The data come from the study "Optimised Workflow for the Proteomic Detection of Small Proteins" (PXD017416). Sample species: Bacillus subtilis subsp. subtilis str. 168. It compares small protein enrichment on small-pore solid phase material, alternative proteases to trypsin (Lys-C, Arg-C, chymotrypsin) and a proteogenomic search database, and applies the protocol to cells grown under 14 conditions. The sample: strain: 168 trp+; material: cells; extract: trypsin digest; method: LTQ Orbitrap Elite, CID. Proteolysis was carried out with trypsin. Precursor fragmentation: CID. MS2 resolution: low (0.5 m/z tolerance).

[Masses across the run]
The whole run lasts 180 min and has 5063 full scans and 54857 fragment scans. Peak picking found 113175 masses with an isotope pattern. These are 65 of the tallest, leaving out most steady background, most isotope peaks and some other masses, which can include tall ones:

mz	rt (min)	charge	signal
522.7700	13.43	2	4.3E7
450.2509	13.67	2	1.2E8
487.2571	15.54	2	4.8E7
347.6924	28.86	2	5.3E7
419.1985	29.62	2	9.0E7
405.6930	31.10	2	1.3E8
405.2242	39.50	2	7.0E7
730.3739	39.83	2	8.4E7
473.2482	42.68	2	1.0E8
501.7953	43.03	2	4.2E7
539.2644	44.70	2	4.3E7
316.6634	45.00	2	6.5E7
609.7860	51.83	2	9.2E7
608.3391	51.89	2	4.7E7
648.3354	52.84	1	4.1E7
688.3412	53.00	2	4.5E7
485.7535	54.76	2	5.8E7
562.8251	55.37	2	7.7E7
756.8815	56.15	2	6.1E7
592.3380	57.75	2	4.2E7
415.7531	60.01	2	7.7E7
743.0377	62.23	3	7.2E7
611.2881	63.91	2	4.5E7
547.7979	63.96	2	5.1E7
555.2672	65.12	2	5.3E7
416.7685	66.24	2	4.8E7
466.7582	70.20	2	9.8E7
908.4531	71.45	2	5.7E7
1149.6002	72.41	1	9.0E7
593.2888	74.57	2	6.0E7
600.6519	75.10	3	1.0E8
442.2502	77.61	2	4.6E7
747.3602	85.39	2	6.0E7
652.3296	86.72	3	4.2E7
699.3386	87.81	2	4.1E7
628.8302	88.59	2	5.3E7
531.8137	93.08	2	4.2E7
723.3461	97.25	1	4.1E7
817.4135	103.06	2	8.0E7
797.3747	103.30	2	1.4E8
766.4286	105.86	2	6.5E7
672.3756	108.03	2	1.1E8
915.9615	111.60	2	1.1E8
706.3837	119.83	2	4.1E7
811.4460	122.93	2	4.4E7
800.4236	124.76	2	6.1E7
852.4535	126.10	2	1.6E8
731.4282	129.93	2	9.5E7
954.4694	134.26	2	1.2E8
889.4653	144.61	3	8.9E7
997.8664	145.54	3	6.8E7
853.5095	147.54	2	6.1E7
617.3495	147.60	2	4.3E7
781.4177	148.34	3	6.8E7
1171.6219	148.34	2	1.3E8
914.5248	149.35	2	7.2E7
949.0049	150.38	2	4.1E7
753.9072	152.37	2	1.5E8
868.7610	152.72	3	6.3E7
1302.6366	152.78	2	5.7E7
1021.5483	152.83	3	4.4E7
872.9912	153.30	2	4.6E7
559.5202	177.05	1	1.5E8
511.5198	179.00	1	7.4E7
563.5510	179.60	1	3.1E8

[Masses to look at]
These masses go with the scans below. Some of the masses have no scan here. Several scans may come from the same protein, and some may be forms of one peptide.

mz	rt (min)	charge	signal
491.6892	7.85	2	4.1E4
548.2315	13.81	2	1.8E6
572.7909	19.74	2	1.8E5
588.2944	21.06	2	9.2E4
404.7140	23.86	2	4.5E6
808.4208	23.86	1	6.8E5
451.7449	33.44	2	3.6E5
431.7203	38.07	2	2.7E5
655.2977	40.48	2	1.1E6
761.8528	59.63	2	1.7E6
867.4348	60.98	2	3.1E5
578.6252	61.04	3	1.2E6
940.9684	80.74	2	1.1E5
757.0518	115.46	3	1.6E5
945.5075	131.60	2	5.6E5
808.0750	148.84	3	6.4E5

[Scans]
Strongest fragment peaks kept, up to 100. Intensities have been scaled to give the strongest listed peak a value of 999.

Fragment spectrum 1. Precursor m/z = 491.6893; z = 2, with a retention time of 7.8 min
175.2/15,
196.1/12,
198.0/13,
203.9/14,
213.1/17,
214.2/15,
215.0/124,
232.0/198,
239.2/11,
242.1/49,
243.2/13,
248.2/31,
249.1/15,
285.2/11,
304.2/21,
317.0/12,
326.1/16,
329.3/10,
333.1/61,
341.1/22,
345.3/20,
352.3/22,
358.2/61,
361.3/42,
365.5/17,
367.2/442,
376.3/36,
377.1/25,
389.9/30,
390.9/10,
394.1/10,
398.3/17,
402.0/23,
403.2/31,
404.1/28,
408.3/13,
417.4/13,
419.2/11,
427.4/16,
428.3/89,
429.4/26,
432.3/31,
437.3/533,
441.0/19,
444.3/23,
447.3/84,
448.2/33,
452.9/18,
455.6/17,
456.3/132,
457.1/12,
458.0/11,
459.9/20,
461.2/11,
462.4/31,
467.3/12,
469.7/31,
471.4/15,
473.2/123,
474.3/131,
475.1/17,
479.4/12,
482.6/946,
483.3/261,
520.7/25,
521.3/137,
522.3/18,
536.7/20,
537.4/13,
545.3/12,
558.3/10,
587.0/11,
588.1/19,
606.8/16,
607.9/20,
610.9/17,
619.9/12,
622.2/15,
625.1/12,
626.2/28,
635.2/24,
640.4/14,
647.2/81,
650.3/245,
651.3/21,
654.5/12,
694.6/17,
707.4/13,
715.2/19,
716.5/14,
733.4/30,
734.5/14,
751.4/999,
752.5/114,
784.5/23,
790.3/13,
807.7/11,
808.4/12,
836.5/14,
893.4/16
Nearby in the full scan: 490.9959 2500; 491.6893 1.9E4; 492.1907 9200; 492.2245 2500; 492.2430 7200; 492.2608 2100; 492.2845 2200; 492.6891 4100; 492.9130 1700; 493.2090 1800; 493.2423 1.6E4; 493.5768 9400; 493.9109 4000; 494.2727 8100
Likeliest peptide: AC[+57.0215]TEC[+57.0215]GER (99%)
Source protein: Large ribosomal subunit protein bL33A (rpmGA, P56849)
Matched peaks:
- 304.2: y(2)
- 361.3: y(3)
- 521.3: y(4)
- 650.3: y(5)
- 751.4: y(6)
- 376.3: y(6) 2+
- 456.3: y(7) 2+
- 232.0: b(2)
- 333.1: b(3)
- 733.4: y(6)-H2O
- 367.2: y(6)-H2O 2+
- 447.3: y(7)-H2O 2+
- 444.3: b(4)-H2O
- 482.6: precursor-H2O 2+
- 522.3: y(4) 13C
- 734.5: y(6)-H2O 13C
- 752.5: y(6) 13C

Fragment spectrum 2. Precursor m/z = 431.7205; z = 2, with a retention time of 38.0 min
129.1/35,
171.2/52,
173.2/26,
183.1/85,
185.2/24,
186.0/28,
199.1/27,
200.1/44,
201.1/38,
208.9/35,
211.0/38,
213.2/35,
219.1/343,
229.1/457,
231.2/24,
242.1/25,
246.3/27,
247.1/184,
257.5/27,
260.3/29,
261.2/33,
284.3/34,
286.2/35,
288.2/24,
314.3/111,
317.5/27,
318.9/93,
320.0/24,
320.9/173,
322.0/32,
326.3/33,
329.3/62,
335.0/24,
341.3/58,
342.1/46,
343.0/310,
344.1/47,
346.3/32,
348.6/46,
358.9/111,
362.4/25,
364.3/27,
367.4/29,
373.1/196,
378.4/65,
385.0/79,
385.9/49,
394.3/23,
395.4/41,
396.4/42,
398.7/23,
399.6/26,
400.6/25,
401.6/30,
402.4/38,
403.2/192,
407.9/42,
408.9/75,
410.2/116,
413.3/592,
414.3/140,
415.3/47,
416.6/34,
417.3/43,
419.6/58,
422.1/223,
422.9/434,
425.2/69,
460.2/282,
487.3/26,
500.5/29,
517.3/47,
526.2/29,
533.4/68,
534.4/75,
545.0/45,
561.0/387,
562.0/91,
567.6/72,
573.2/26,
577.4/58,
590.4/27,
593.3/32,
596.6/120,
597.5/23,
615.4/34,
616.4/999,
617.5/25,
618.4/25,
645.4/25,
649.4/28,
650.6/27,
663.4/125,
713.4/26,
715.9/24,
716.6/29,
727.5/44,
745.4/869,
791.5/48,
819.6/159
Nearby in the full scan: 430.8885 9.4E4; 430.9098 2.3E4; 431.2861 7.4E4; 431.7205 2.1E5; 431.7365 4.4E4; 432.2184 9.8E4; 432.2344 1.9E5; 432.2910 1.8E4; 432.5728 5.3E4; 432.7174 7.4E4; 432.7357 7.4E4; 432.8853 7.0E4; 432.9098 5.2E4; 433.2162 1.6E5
Likeliest peptide: AKEMGVEV (99%)
Source protein: ATP synthase subunit beta (atpD, P37809)
Matched peaks:
- 247.1: y(2)
- 346.3: y(3)
- 403.2: y(4)
- 663.4: y(6)
- 791.5: y(7)
- 200.1: b(2)
- 329.3: b(3)
- 460.2: b(4)
- 517.3: b(5)
- 616.4: b(6)
- 745.4: b(7)
- 183.1: b(2)-NH3
- 422.9: precursor-H2O 2+
- 617.5: b(6) 13C

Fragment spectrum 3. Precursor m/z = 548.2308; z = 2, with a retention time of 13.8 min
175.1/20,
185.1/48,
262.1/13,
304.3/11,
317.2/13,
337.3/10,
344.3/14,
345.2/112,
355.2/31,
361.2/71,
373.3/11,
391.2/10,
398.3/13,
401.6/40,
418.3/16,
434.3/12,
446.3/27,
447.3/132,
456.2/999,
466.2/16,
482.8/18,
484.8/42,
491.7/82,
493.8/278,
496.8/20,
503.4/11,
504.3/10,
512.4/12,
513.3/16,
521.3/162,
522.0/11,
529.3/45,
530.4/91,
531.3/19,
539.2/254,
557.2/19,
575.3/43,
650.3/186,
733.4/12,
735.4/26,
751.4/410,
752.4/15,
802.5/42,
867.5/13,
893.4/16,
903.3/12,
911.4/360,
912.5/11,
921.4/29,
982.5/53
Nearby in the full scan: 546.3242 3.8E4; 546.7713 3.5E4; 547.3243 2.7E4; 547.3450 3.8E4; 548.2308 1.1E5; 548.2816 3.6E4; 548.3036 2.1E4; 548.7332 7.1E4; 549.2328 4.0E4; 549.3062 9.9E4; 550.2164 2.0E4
Relative to scan 1, the neutral mass is about 113.08 Da heavier. The peaks in common include that scan's y(2), y(3), y(4), y(5), y(6) and y(7) 2+. Moved by the same mass: that scan's b(2) to 345.2 (b(3) here), b(3) to 446.3 (b(4) here).
Likeliest peptide: LAC[+57.0215]TEC[+57.0215]GER (99%)
Source protein: Large ribosomal subunit protein bL33A (rpmGA, P56849)
Matched peaks:
- 175.1: y(1)
- 304.3: y(2)
- 361.2: y(3)
- 521.3: y(4)
- 650.3: y(5)
- 751.4: y(6)
- 911.4: y(7)
- 456.2: y(7) 2+
- 982.5: y(8)
- 491.7: y(8) 2+
- 185.1: b(2)
- 345.2: b(3)
- 446.3: b(4)
- 575.3: b(5)
- 735.4: b(6)
- 921.4: b(8)
- 447.3: y(7)-H2O 2+
- 539.2: precursor-H2O 2+
- 752.4: y(6) 13C
- 912.5: y(7) 13C

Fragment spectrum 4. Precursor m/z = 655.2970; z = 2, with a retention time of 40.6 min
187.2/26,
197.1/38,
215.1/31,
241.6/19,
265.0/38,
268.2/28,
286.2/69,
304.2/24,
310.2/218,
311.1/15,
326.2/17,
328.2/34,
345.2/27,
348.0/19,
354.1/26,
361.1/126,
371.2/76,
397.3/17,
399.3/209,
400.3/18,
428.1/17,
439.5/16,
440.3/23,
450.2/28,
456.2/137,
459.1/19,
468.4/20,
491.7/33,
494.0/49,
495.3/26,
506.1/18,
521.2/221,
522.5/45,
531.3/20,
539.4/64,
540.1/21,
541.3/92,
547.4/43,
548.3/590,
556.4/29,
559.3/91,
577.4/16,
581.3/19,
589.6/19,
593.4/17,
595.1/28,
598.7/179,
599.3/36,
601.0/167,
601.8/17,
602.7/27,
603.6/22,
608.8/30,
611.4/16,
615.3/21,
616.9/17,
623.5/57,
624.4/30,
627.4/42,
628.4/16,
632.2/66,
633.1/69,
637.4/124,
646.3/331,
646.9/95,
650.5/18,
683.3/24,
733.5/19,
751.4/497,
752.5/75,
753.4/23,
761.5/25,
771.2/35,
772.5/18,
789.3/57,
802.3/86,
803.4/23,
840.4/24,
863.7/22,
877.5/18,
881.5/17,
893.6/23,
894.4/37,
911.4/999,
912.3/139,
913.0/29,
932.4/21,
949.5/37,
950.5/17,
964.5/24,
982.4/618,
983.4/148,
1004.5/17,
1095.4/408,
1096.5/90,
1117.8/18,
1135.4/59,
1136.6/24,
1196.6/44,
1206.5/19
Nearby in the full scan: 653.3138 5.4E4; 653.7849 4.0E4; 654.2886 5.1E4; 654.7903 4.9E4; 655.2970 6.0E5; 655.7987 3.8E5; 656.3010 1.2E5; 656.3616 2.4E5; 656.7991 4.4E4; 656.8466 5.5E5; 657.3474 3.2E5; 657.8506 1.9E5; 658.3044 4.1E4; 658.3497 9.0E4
Relative to scan 3, the neutral mass is about 214.13 Da heavier. Recurring here: that scan's y(2), y(3), y(4), y(6), y(7), y(7) 2+, y(8) and y(8) 2+. Moved by the same mass: that scan's b(2) to 399.3 (b(4) here), b(3) to 559.3 (b(5) here), b(5) to 789.3 (b(7) here), b(6) to 949.5 (b(8) here), b(8) to 1135.4 (b(10) here).
Likeliest peptide: ITLAC[+57.0215]TEC[+57.0215]GER (99%)
Source protein: Large ribosomal subunit protein bL33A (rpmGA, P56849)
Matched peaks:
- 304.2: y(2)
- 361.1: y(3)
- 521.2: y(4)
- 751.4: y(6)
- 911.4: y(7)
- 456.2: y(7) 2+
- 982.4: y(8)
- 491.7: y(8) 2+
- 1095.4: y(9)
- 548.3: y(9) 2+
- 1196.6: y(10)
- 598.7: y(10) 2+
- 215.1: b(2)
- 328.2: b(3)
- 399.3: b(4)
- 559.3: b(5)
- 789.3: b(7)
- 949.5: b(8)
- 1135.4: b(10)
- 286.2: y(2)-H2O
- 632.2: y(5)-H2O
- 197.1: b(2)-H2O
- 310.2: b(3)-H2O
- 541.3: b(5)-H2O
- 187.2: a(2)
- 371.2: a(4)
- 646.3: precursor-H2O 2+
- 400.3: b(4) 13C
- 752.5: y(6) 13C
- 912.3: y(7) 13C
- 950.5: b(8) 13C
- 983.4: y(8) 13C
- 1096.5: y(9) 13C
- 1136.6: b(10) 13C

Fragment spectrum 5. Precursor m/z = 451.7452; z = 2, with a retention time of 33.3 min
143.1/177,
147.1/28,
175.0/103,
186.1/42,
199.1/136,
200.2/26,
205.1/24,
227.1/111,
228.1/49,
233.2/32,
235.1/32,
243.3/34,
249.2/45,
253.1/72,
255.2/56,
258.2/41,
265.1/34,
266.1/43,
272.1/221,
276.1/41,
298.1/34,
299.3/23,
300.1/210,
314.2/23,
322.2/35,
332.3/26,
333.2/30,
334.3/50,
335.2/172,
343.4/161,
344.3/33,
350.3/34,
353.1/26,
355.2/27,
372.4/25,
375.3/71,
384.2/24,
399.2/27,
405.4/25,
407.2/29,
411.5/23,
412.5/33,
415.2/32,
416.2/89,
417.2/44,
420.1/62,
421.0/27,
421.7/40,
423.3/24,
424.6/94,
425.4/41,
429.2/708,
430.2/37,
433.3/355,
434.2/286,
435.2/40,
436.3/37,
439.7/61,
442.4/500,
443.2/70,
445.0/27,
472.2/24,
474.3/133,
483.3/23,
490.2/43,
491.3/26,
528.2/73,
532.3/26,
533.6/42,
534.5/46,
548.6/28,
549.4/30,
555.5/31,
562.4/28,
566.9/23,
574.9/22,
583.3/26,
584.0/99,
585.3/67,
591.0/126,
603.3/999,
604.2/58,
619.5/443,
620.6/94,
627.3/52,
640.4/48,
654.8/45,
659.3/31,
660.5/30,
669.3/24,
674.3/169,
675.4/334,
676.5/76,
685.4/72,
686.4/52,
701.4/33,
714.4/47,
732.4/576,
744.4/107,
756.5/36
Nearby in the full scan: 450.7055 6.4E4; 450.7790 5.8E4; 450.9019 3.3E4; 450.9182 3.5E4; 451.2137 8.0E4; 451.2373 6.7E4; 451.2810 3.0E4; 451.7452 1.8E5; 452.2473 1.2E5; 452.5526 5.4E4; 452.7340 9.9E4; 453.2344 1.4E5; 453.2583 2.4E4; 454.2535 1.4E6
Likeliest peptide: [+57.0215]-IEEVVEK (85%)
Source protein: ATP synthase subunit beta (atpD, P37809)
Matched peaks:
- 147.1: y(1)
- 276.1: y(2)
- 375.3: y(3)
- 474.3: y(4)
- 603.3: y(5)
- 732.4: y(6)
- 300.1: b(2)
- 429.2: b(3)
- 528.2: b(4)
- 627.3: b(5)
- 258.2: y(2)-H2O
- 585.3: y(5)-H2O
- 714.4: y(6)-H2O
- 143.1: a(1)
- 272.1: a(2)
- 442.4: precursor-H2O 2+
- 430.2: b(3) 13C
- 604.2: y(5) 13C

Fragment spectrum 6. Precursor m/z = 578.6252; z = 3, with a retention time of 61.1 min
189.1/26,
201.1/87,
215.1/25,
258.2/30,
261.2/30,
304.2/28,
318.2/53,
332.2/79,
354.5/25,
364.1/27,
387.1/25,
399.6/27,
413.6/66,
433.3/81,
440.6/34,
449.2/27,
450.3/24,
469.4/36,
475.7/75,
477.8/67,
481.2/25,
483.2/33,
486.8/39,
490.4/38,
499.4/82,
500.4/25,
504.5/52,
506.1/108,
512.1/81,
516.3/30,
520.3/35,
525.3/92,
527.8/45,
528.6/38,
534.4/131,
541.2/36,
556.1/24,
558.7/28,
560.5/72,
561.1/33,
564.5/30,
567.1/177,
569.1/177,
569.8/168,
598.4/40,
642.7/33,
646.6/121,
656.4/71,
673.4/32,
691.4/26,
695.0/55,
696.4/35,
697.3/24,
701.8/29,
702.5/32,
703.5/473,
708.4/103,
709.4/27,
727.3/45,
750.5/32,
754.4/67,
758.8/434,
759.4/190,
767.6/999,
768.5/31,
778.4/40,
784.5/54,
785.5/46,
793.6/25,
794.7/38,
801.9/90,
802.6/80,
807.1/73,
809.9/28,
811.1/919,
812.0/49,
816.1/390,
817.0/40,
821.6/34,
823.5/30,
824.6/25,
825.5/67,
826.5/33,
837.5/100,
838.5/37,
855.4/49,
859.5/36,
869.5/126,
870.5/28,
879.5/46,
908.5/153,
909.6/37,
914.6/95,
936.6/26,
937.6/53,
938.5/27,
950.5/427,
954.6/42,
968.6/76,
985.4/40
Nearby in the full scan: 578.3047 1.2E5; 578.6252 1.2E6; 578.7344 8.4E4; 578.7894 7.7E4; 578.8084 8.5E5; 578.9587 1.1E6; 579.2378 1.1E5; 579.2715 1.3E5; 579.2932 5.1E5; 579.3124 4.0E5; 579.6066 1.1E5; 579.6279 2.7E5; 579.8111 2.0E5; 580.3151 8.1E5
Likeliest peptide: LSQNFHVAEQFTGQK (99%)
Source protein: ATP synthase subunit beta (atpD, P37809)
Matched peaks:
- 332.2: y(3)
- 433.3: y(4)
- 708.4: y(6)
- 837.5: y(7)
- 908.5: y(8)
- 646.6: y(11) 2+
- 703.5: y(12) 2+
- 767.6: y(13) 2+
- 512.1: y(13) 3+
- 811.1: y(14) 2+
- 201.1: b(2)
- 727.3: b(6)
- 801.9: y(14)-H2O 2+
- 838.5: y(7) 13C
- 909.6: y(8) 13C

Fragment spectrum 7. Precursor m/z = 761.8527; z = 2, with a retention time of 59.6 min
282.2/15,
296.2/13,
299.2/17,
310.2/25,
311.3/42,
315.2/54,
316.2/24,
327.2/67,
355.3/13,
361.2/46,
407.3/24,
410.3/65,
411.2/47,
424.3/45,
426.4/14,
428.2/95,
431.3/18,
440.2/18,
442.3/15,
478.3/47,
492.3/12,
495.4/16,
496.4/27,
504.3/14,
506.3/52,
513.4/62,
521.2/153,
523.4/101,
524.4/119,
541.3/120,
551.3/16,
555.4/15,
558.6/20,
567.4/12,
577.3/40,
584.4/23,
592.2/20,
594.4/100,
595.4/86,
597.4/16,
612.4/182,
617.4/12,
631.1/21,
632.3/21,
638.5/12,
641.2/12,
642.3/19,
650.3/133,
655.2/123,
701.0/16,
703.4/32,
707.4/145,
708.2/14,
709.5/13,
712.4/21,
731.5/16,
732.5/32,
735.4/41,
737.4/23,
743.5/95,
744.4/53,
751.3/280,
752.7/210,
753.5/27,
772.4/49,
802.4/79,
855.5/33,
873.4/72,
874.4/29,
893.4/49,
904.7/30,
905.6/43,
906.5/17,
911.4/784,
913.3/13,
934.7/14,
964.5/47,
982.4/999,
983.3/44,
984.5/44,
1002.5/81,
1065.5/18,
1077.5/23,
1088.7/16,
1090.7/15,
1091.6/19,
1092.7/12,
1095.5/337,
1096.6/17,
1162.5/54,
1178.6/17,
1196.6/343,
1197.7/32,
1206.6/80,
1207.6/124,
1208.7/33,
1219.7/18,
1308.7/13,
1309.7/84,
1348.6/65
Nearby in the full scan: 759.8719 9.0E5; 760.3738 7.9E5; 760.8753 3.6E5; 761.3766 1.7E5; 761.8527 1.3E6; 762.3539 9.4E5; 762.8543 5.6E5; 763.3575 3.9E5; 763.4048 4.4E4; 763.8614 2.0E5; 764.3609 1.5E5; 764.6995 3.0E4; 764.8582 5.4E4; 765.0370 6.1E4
Compared with scan 4, the neutral mass is about 213.11 Da heavier. The peaks in common include scan 4's y(3), y(4), y(6), y(7), y(8), y(9) and y(10). Shifted by that mass: scan 4's b(2) to 428.2 (b(4) here), b(3) to 541.3 (b(5) here), b(4) to 612.4 (b(6) here), b(5) to 772.4 (b(7) here), b(7) to 1002.5 (b(9) here).
Likeliest peptide: VNITLAC[+57.0215]TEC[+57.0215]GER (99%)
Source protein: Large ribosomal subunit protein bL33A (rpmGA, P56849)
Matched peaks:
- 361.2: y(3)
- 521.2: y(4)
- 650.3: y(5)
- 751.3: y(6)
- 911.4: y(7)
- 982.4: y(8)
- 1095.5: y(9)
- 1196.6: y(10)
- 1309.7: y(11)
- 655.2: y(11) 2+
- 712.4: y(12) 2+
- 327.2: b(3)
- 428.2: b(4)
- 541.3: b(5)
- 612.4: b(6)
- 772.4: b(7)
- 873.4: b(8)
- 1002.5: b(9)
- 1162.5: b(10)
- 1348.6: b(12)
- 632.3: y(5)-H2O
- 893.4: y(7)-H2O
- 964.5: y(8)-H2O
- 1077.5: y(9)-H2O
- 310.2: b(3)-NH3
- 410.3: b(4)-H2O
- 523.4: b(5)-H2O
- 524.4: b(5)-NH3
- 594.4: b(6)-H2O
- 855.5: b(8)-H2O
- 984.5: b(9)-H2O
- 513.4: a(5)
- 584.4: a(6)
- 752.7: precursor-H2O 2+
- 874.4: b(8) 13C
- 983.3: y(8) 13C
- 1096.6: y(9) 13C
- 1197.7: y(10) 13C

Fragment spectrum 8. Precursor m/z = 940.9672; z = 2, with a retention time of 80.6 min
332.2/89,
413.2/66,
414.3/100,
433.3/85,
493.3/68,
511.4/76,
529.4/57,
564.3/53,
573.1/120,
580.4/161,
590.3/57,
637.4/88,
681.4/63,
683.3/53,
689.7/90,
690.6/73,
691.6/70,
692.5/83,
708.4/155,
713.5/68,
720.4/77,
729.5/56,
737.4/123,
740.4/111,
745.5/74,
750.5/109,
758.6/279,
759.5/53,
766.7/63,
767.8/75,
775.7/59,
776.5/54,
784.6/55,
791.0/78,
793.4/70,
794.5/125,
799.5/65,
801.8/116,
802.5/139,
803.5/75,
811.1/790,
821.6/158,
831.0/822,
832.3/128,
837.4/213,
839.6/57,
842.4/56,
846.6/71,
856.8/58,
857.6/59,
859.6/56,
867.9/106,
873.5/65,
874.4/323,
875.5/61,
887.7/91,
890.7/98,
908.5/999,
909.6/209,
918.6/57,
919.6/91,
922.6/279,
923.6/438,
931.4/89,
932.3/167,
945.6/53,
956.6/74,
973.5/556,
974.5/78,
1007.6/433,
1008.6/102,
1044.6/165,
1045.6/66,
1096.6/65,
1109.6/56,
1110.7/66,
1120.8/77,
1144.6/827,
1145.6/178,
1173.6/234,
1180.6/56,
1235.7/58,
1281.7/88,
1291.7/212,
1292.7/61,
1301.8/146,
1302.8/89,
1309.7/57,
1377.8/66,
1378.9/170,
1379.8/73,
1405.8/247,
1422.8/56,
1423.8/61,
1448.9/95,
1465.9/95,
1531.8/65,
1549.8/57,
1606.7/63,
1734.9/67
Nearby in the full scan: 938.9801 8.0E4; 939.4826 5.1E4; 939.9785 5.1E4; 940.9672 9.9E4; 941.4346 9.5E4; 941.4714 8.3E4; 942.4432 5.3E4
Compared with scan 6, this peptide measures about 147.07 Da heavier. Shared peaks include scan 6's y(3), y(4), y(6), y(7), y(8) and y(14) 2+. Shifted by that mass: scan 6's b(6) to 874.4 (b(7) here).
Likeliest peptide: FLSQNFHVAEQFTGQK (99%)
Source protein: ATP synthase subunit beta (atpD, P37809)
Matched peaks:
- 332.2: y(3)
- 433.3: y(4)
- 580.4: y(5)
- 708.4: y(6)
- 837.4: y(7)
- 908.5: y(8)
- 1007.6: y(9)
- 1144.6: y(10)
- 1291.7: y(11)
- 1405.8: y(12)
- 811.1: y(14) 2+
- 590.3: b(5)
- 737.4: b(6)
- 874.4: b(7)
- 973.5: b(8)
- 1044.6: b(9)
- 1173.6: b(10)
- 1448.9: b(12)
- 1549.8: b(13)
- 1606.7: b(14)
- 1734.9: b(15)
- 637.4: y(11)-H2O 2+
- 758.6: y(13)-H2O 2+
- 720.4: b(6)-NH3
- 956.6: b(8)-NH3
- 1531.8: b(13)-H2O
- 846.6: a(7)
- 945.6: a(8)
- 867.9: b(15) 2+ or y(15) 2+
- 932.3: precursor-H2O 2+
- 875.5: b(7) 13C
- 909.6: y(8) 13C
- 974.5: b(8) 13C
- 1008.6: y(9) 13C
- 1045.6: b(9) 13C
- 1145.6: y(10) 13C
- 1292.7: y(11) 13C

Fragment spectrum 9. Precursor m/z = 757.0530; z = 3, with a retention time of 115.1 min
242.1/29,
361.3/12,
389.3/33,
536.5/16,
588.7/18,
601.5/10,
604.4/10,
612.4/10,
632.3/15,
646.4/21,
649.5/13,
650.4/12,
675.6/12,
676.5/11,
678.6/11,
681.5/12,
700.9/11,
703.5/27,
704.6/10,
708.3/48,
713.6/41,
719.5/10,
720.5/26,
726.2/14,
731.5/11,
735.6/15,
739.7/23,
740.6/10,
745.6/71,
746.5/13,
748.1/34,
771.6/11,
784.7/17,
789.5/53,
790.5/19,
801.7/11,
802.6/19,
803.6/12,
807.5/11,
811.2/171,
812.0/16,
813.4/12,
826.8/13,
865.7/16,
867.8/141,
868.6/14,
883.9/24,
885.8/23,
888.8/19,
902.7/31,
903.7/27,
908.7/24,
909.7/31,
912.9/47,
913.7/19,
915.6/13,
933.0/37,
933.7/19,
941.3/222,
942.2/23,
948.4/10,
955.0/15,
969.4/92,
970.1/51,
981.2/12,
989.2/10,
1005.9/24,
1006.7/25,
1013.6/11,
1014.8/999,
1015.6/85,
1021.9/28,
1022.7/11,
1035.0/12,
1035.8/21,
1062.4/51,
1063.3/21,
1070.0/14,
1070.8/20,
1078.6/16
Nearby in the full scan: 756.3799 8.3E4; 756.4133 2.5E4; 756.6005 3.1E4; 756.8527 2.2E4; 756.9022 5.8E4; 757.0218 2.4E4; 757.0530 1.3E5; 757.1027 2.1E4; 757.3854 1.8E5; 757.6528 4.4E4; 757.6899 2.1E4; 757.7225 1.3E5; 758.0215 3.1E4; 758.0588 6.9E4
Against scan 6, the neutral mass is about 535.28 Da heavier. Recurring here: scan 6's y(11) 2+, y(12) 2+ and y(14) 2+.
Likeliest peptide: IQFFLSQNFHVAEQFTGQK (99%)
Source protein: ATP synthase subunit beta (atpD, P37809)
Matched peaks:
- 646.4: y(11) 2+
- 703.5: y(12) 2+
- 811.2: y(14) 2+
- 867.8: y(15) 2+
- 941.3: y(16) 2+
- 1014.8: y(17) 2+
- 242.1: b(2)
- 389.3: b(3)
- 969.4: b(16) 2+

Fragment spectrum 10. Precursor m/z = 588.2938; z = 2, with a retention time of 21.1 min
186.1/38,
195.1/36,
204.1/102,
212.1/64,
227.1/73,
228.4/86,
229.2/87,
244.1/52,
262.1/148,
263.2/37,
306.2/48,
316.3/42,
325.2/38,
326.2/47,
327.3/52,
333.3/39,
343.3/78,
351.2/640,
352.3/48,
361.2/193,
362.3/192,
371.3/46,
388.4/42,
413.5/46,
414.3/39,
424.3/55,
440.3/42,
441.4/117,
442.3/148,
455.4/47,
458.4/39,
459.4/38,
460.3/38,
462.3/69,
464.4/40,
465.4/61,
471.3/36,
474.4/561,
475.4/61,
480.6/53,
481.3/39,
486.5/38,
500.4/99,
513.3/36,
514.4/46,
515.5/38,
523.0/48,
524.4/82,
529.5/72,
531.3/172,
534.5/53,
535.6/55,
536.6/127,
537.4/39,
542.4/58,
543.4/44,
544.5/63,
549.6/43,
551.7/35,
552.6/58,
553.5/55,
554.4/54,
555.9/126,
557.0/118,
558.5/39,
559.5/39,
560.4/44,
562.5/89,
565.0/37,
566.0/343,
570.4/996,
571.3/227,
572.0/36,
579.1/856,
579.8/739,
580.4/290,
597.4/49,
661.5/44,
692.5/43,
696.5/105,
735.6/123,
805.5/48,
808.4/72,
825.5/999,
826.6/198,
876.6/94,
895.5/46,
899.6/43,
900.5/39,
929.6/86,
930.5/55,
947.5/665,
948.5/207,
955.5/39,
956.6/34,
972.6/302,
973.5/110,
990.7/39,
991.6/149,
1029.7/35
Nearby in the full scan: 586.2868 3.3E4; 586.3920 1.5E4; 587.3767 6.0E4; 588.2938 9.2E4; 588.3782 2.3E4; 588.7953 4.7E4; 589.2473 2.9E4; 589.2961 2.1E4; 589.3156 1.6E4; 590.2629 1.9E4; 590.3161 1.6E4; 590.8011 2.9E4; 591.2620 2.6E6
Likeliest peptide: unknown

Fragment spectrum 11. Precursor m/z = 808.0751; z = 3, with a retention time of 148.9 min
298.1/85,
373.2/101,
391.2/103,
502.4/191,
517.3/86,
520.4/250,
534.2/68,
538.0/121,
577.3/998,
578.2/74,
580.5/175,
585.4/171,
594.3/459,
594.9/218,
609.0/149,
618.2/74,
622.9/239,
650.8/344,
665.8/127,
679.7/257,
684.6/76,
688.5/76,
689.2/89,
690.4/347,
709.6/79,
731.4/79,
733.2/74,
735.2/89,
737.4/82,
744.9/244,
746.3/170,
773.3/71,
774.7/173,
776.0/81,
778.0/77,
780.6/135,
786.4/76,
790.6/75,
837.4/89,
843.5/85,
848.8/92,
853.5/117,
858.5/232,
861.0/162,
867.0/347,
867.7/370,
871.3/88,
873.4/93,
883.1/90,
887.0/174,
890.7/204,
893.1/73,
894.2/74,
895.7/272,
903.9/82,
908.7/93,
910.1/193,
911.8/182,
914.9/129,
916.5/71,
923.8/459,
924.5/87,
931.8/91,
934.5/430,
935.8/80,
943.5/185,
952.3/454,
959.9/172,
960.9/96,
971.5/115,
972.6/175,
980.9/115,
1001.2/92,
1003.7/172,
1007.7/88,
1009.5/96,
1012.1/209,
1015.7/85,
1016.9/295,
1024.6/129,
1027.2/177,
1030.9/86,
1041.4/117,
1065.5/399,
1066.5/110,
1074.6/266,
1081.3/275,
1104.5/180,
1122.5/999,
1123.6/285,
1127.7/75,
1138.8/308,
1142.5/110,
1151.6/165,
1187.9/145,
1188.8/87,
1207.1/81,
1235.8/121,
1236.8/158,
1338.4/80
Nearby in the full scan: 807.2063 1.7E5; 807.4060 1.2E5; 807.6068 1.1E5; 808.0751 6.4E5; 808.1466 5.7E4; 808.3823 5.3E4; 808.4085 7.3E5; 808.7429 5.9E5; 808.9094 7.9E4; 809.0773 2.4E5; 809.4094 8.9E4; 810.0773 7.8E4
Likeliest peptide: YKELQDIIAILGMDELGEEDK (99%)
Source protein: ATP synthase subunit beta (atpD, P37809)
Matched peaks:
- 391.2: y(3)
- 520.4: y(4)
- 577.3: y(5)
- 690.4: y(6)
- 934.5: y(8)
- 1065.5: y(9)
- 1122.5: y(10)
- 618.2: y(11) 2+
- 1003.7: b(8)
- 1074.6: b(9)
- 538.0: b(9) 2+
- 594.3: b(10) 2+
- 650.8: b(11) 2+
- 679.7: b(12) 2+
- 744.9: b(13) 2+
- 867.0: b(15) 2+
- 923.8: b(16) 2+
- 952.3: b(17) 2+
- 1081.3: b(19) 2+
- 1138.8: b(20) 2+
- 373.2: y(3)-H2O
- 916.5: y(8)-H2O
- 517.3: b(4)-NH3
- 578.2: y(5) 13C
- 1066.5: y(9) 13C
- 1123.6: y(10) 13C

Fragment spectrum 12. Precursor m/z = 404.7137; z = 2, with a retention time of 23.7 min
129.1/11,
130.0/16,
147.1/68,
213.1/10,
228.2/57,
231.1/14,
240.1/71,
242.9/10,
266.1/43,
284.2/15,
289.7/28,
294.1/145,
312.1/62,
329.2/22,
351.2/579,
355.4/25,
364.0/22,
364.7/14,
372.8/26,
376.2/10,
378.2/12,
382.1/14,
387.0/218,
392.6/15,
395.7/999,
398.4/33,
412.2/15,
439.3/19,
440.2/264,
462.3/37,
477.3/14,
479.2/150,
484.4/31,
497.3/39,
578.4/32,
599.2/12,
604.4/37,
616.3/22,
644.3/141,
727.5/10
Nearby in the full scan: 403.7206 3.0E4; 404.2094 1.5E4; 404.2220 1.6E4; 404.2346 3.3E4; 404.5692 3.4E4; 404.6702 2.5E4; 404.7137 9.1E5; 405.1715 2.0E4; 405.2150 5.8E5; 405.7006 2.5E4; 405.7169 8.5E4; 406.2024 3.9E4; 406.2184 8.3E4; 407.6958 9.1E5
Likeliest peptide: ETVQGFK (85%)
Source protein: ATP synthase subunit beta (atpD, P37809)
Matched peaks:
- 147.1: y(1)
- 294.1: y(2)
- 351.2: y(3)
- 479.2: y(4)
- 240.1: y(4) 2+
- 578.4: y(5)
- 289.7: y(5) 2+
- 462.3: y(4)-NH3
- 312.1: b(3)-H2O
- 440.2: b(4)-H2O
- 497.3: b(5)-H2O
- 644.3: b(6)-H2O
- 395.7: precursor-H2O 2+

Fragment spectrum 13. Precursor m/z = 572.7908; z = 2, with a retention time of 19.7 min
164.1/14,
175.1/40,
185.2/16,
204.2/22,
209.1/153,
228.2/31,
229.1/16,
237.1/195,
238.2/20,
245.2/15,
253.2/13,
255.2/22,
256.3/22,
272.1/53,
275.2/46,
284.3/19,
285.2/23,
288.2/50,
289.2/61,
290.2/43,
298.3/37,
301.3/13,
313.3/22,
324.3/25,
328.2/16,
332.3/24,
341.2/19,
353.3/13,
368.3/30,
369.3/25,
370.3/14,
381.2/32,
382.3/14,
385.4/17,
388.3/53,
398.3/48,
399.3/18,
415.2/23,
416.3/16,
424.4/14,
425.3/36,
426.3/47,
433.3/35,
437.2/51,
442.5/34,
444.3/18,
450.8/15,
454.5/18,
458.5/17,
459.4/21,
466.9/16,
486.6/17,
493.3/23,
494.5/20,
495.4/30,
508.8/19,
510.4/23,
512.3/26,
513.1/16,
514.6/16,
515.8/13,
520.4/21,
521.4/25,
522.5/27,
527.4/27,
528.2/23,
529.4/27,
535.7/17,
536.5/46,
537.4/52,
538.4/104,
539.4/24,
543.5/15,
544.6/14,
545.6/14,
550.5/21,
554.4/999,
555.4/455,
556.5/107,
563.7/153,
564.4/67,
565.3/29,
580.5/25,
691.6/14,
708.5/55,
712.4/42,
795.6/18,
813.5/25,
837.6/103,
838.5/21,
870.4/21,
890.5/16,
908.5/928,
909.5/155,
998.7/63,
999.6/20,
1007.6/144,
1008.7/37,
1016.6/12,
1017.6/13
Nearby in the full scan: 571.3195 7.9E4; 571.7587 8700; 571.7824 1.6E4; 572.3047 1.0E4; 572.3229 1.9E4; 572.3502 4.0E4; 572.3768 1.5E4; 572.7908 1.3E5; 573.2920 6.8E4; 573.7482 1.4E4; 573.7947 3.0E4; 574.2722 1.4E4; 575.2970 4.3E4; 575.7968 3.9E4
Against scan 6, this peptide measures about 589.29 Da lighter. Recurring here: scan 6's y(3), y(4), y(6), y(7) and y(8).
Likeliest peptide: HVAEQFTGQK (99%)
Source protein: ATP synthase subunit beta (atpD, P37809)
Matched peaks:
- 275.2: y(2)
- 332.3: y(3)
- 433.3: y(4)
- 580.5: y(5)
- 708.5: y(6)
- 837.6: y(7)
- 908.5: y(8)
- 1007.6: y(9)
- 237.1: b(2)
- 437.2: b(4)
- 712.4: b(6)
- 813.5: b(7)
- 870.4: b(8)
- 998.7: b(9)
- 415.2: y(4)-H2O
- 209.1: a(2)
- 563.7: precursor-H2O 2+
- 838.5: y(7) 13C
- 909.5: y(8) 13C
- 999.6: b(9) 13C
- 1008.7: y(9) 13C

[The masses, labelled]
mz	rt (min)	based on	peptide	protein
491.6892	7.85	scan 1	AC[+57.0215]TEC[+57.0215]GER	rpmGA
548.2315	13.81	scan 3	LAC[+57.0215]TEC[+57.0215]GER	rpmGA
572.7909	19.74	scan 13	HVAEQFTGQK	atpD
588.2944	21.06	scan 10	unassigned	-
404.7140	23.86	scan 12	ETVQGFK	atpD
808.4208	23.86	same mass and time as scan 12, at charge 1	ETVQGFK	atpD
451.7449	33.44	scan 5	[+57.0215]-IEEVVEK	atpD
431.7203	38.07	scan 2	AKEMGVEV	atpD
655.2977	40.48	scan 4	ITLAC[+57.0215]TEC[+57.0215]GER	rpmGA
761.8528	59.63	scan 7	VNITLAC[+57.0215]TEC[+57.0215]GER	rpmGA
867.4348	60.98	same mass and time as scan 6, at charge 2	LSQNFHVAEQFTGQK	atpD
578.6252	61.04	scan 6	LSQNFHVAEQFTGQK	atpD
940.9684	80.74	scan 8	FLSQNFHVAEQFTGQK	atpD
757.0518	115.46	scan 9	IQFFLSQNFHVAEQFTGQK	atpD
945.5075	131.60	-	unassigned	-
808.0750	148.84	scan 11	YKELQDIIAILGMDELGEEDK	atpD

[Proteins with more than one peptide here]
- Scans 1, 3, 4 and 7: 4 peptides of Large ribosomal subunit protein bL33A (rpmGA, P56849). These scans cover residues 3-15 of its 49 residues.
- Scans 2, 5, 6, 8, 9, 11, 12 and 13: 8 peptides of ATP synthase subunit beta (atpD, P37809). These scans cover residues 377-397, 406-424, 432-438 and 459-473 of its 473 residues.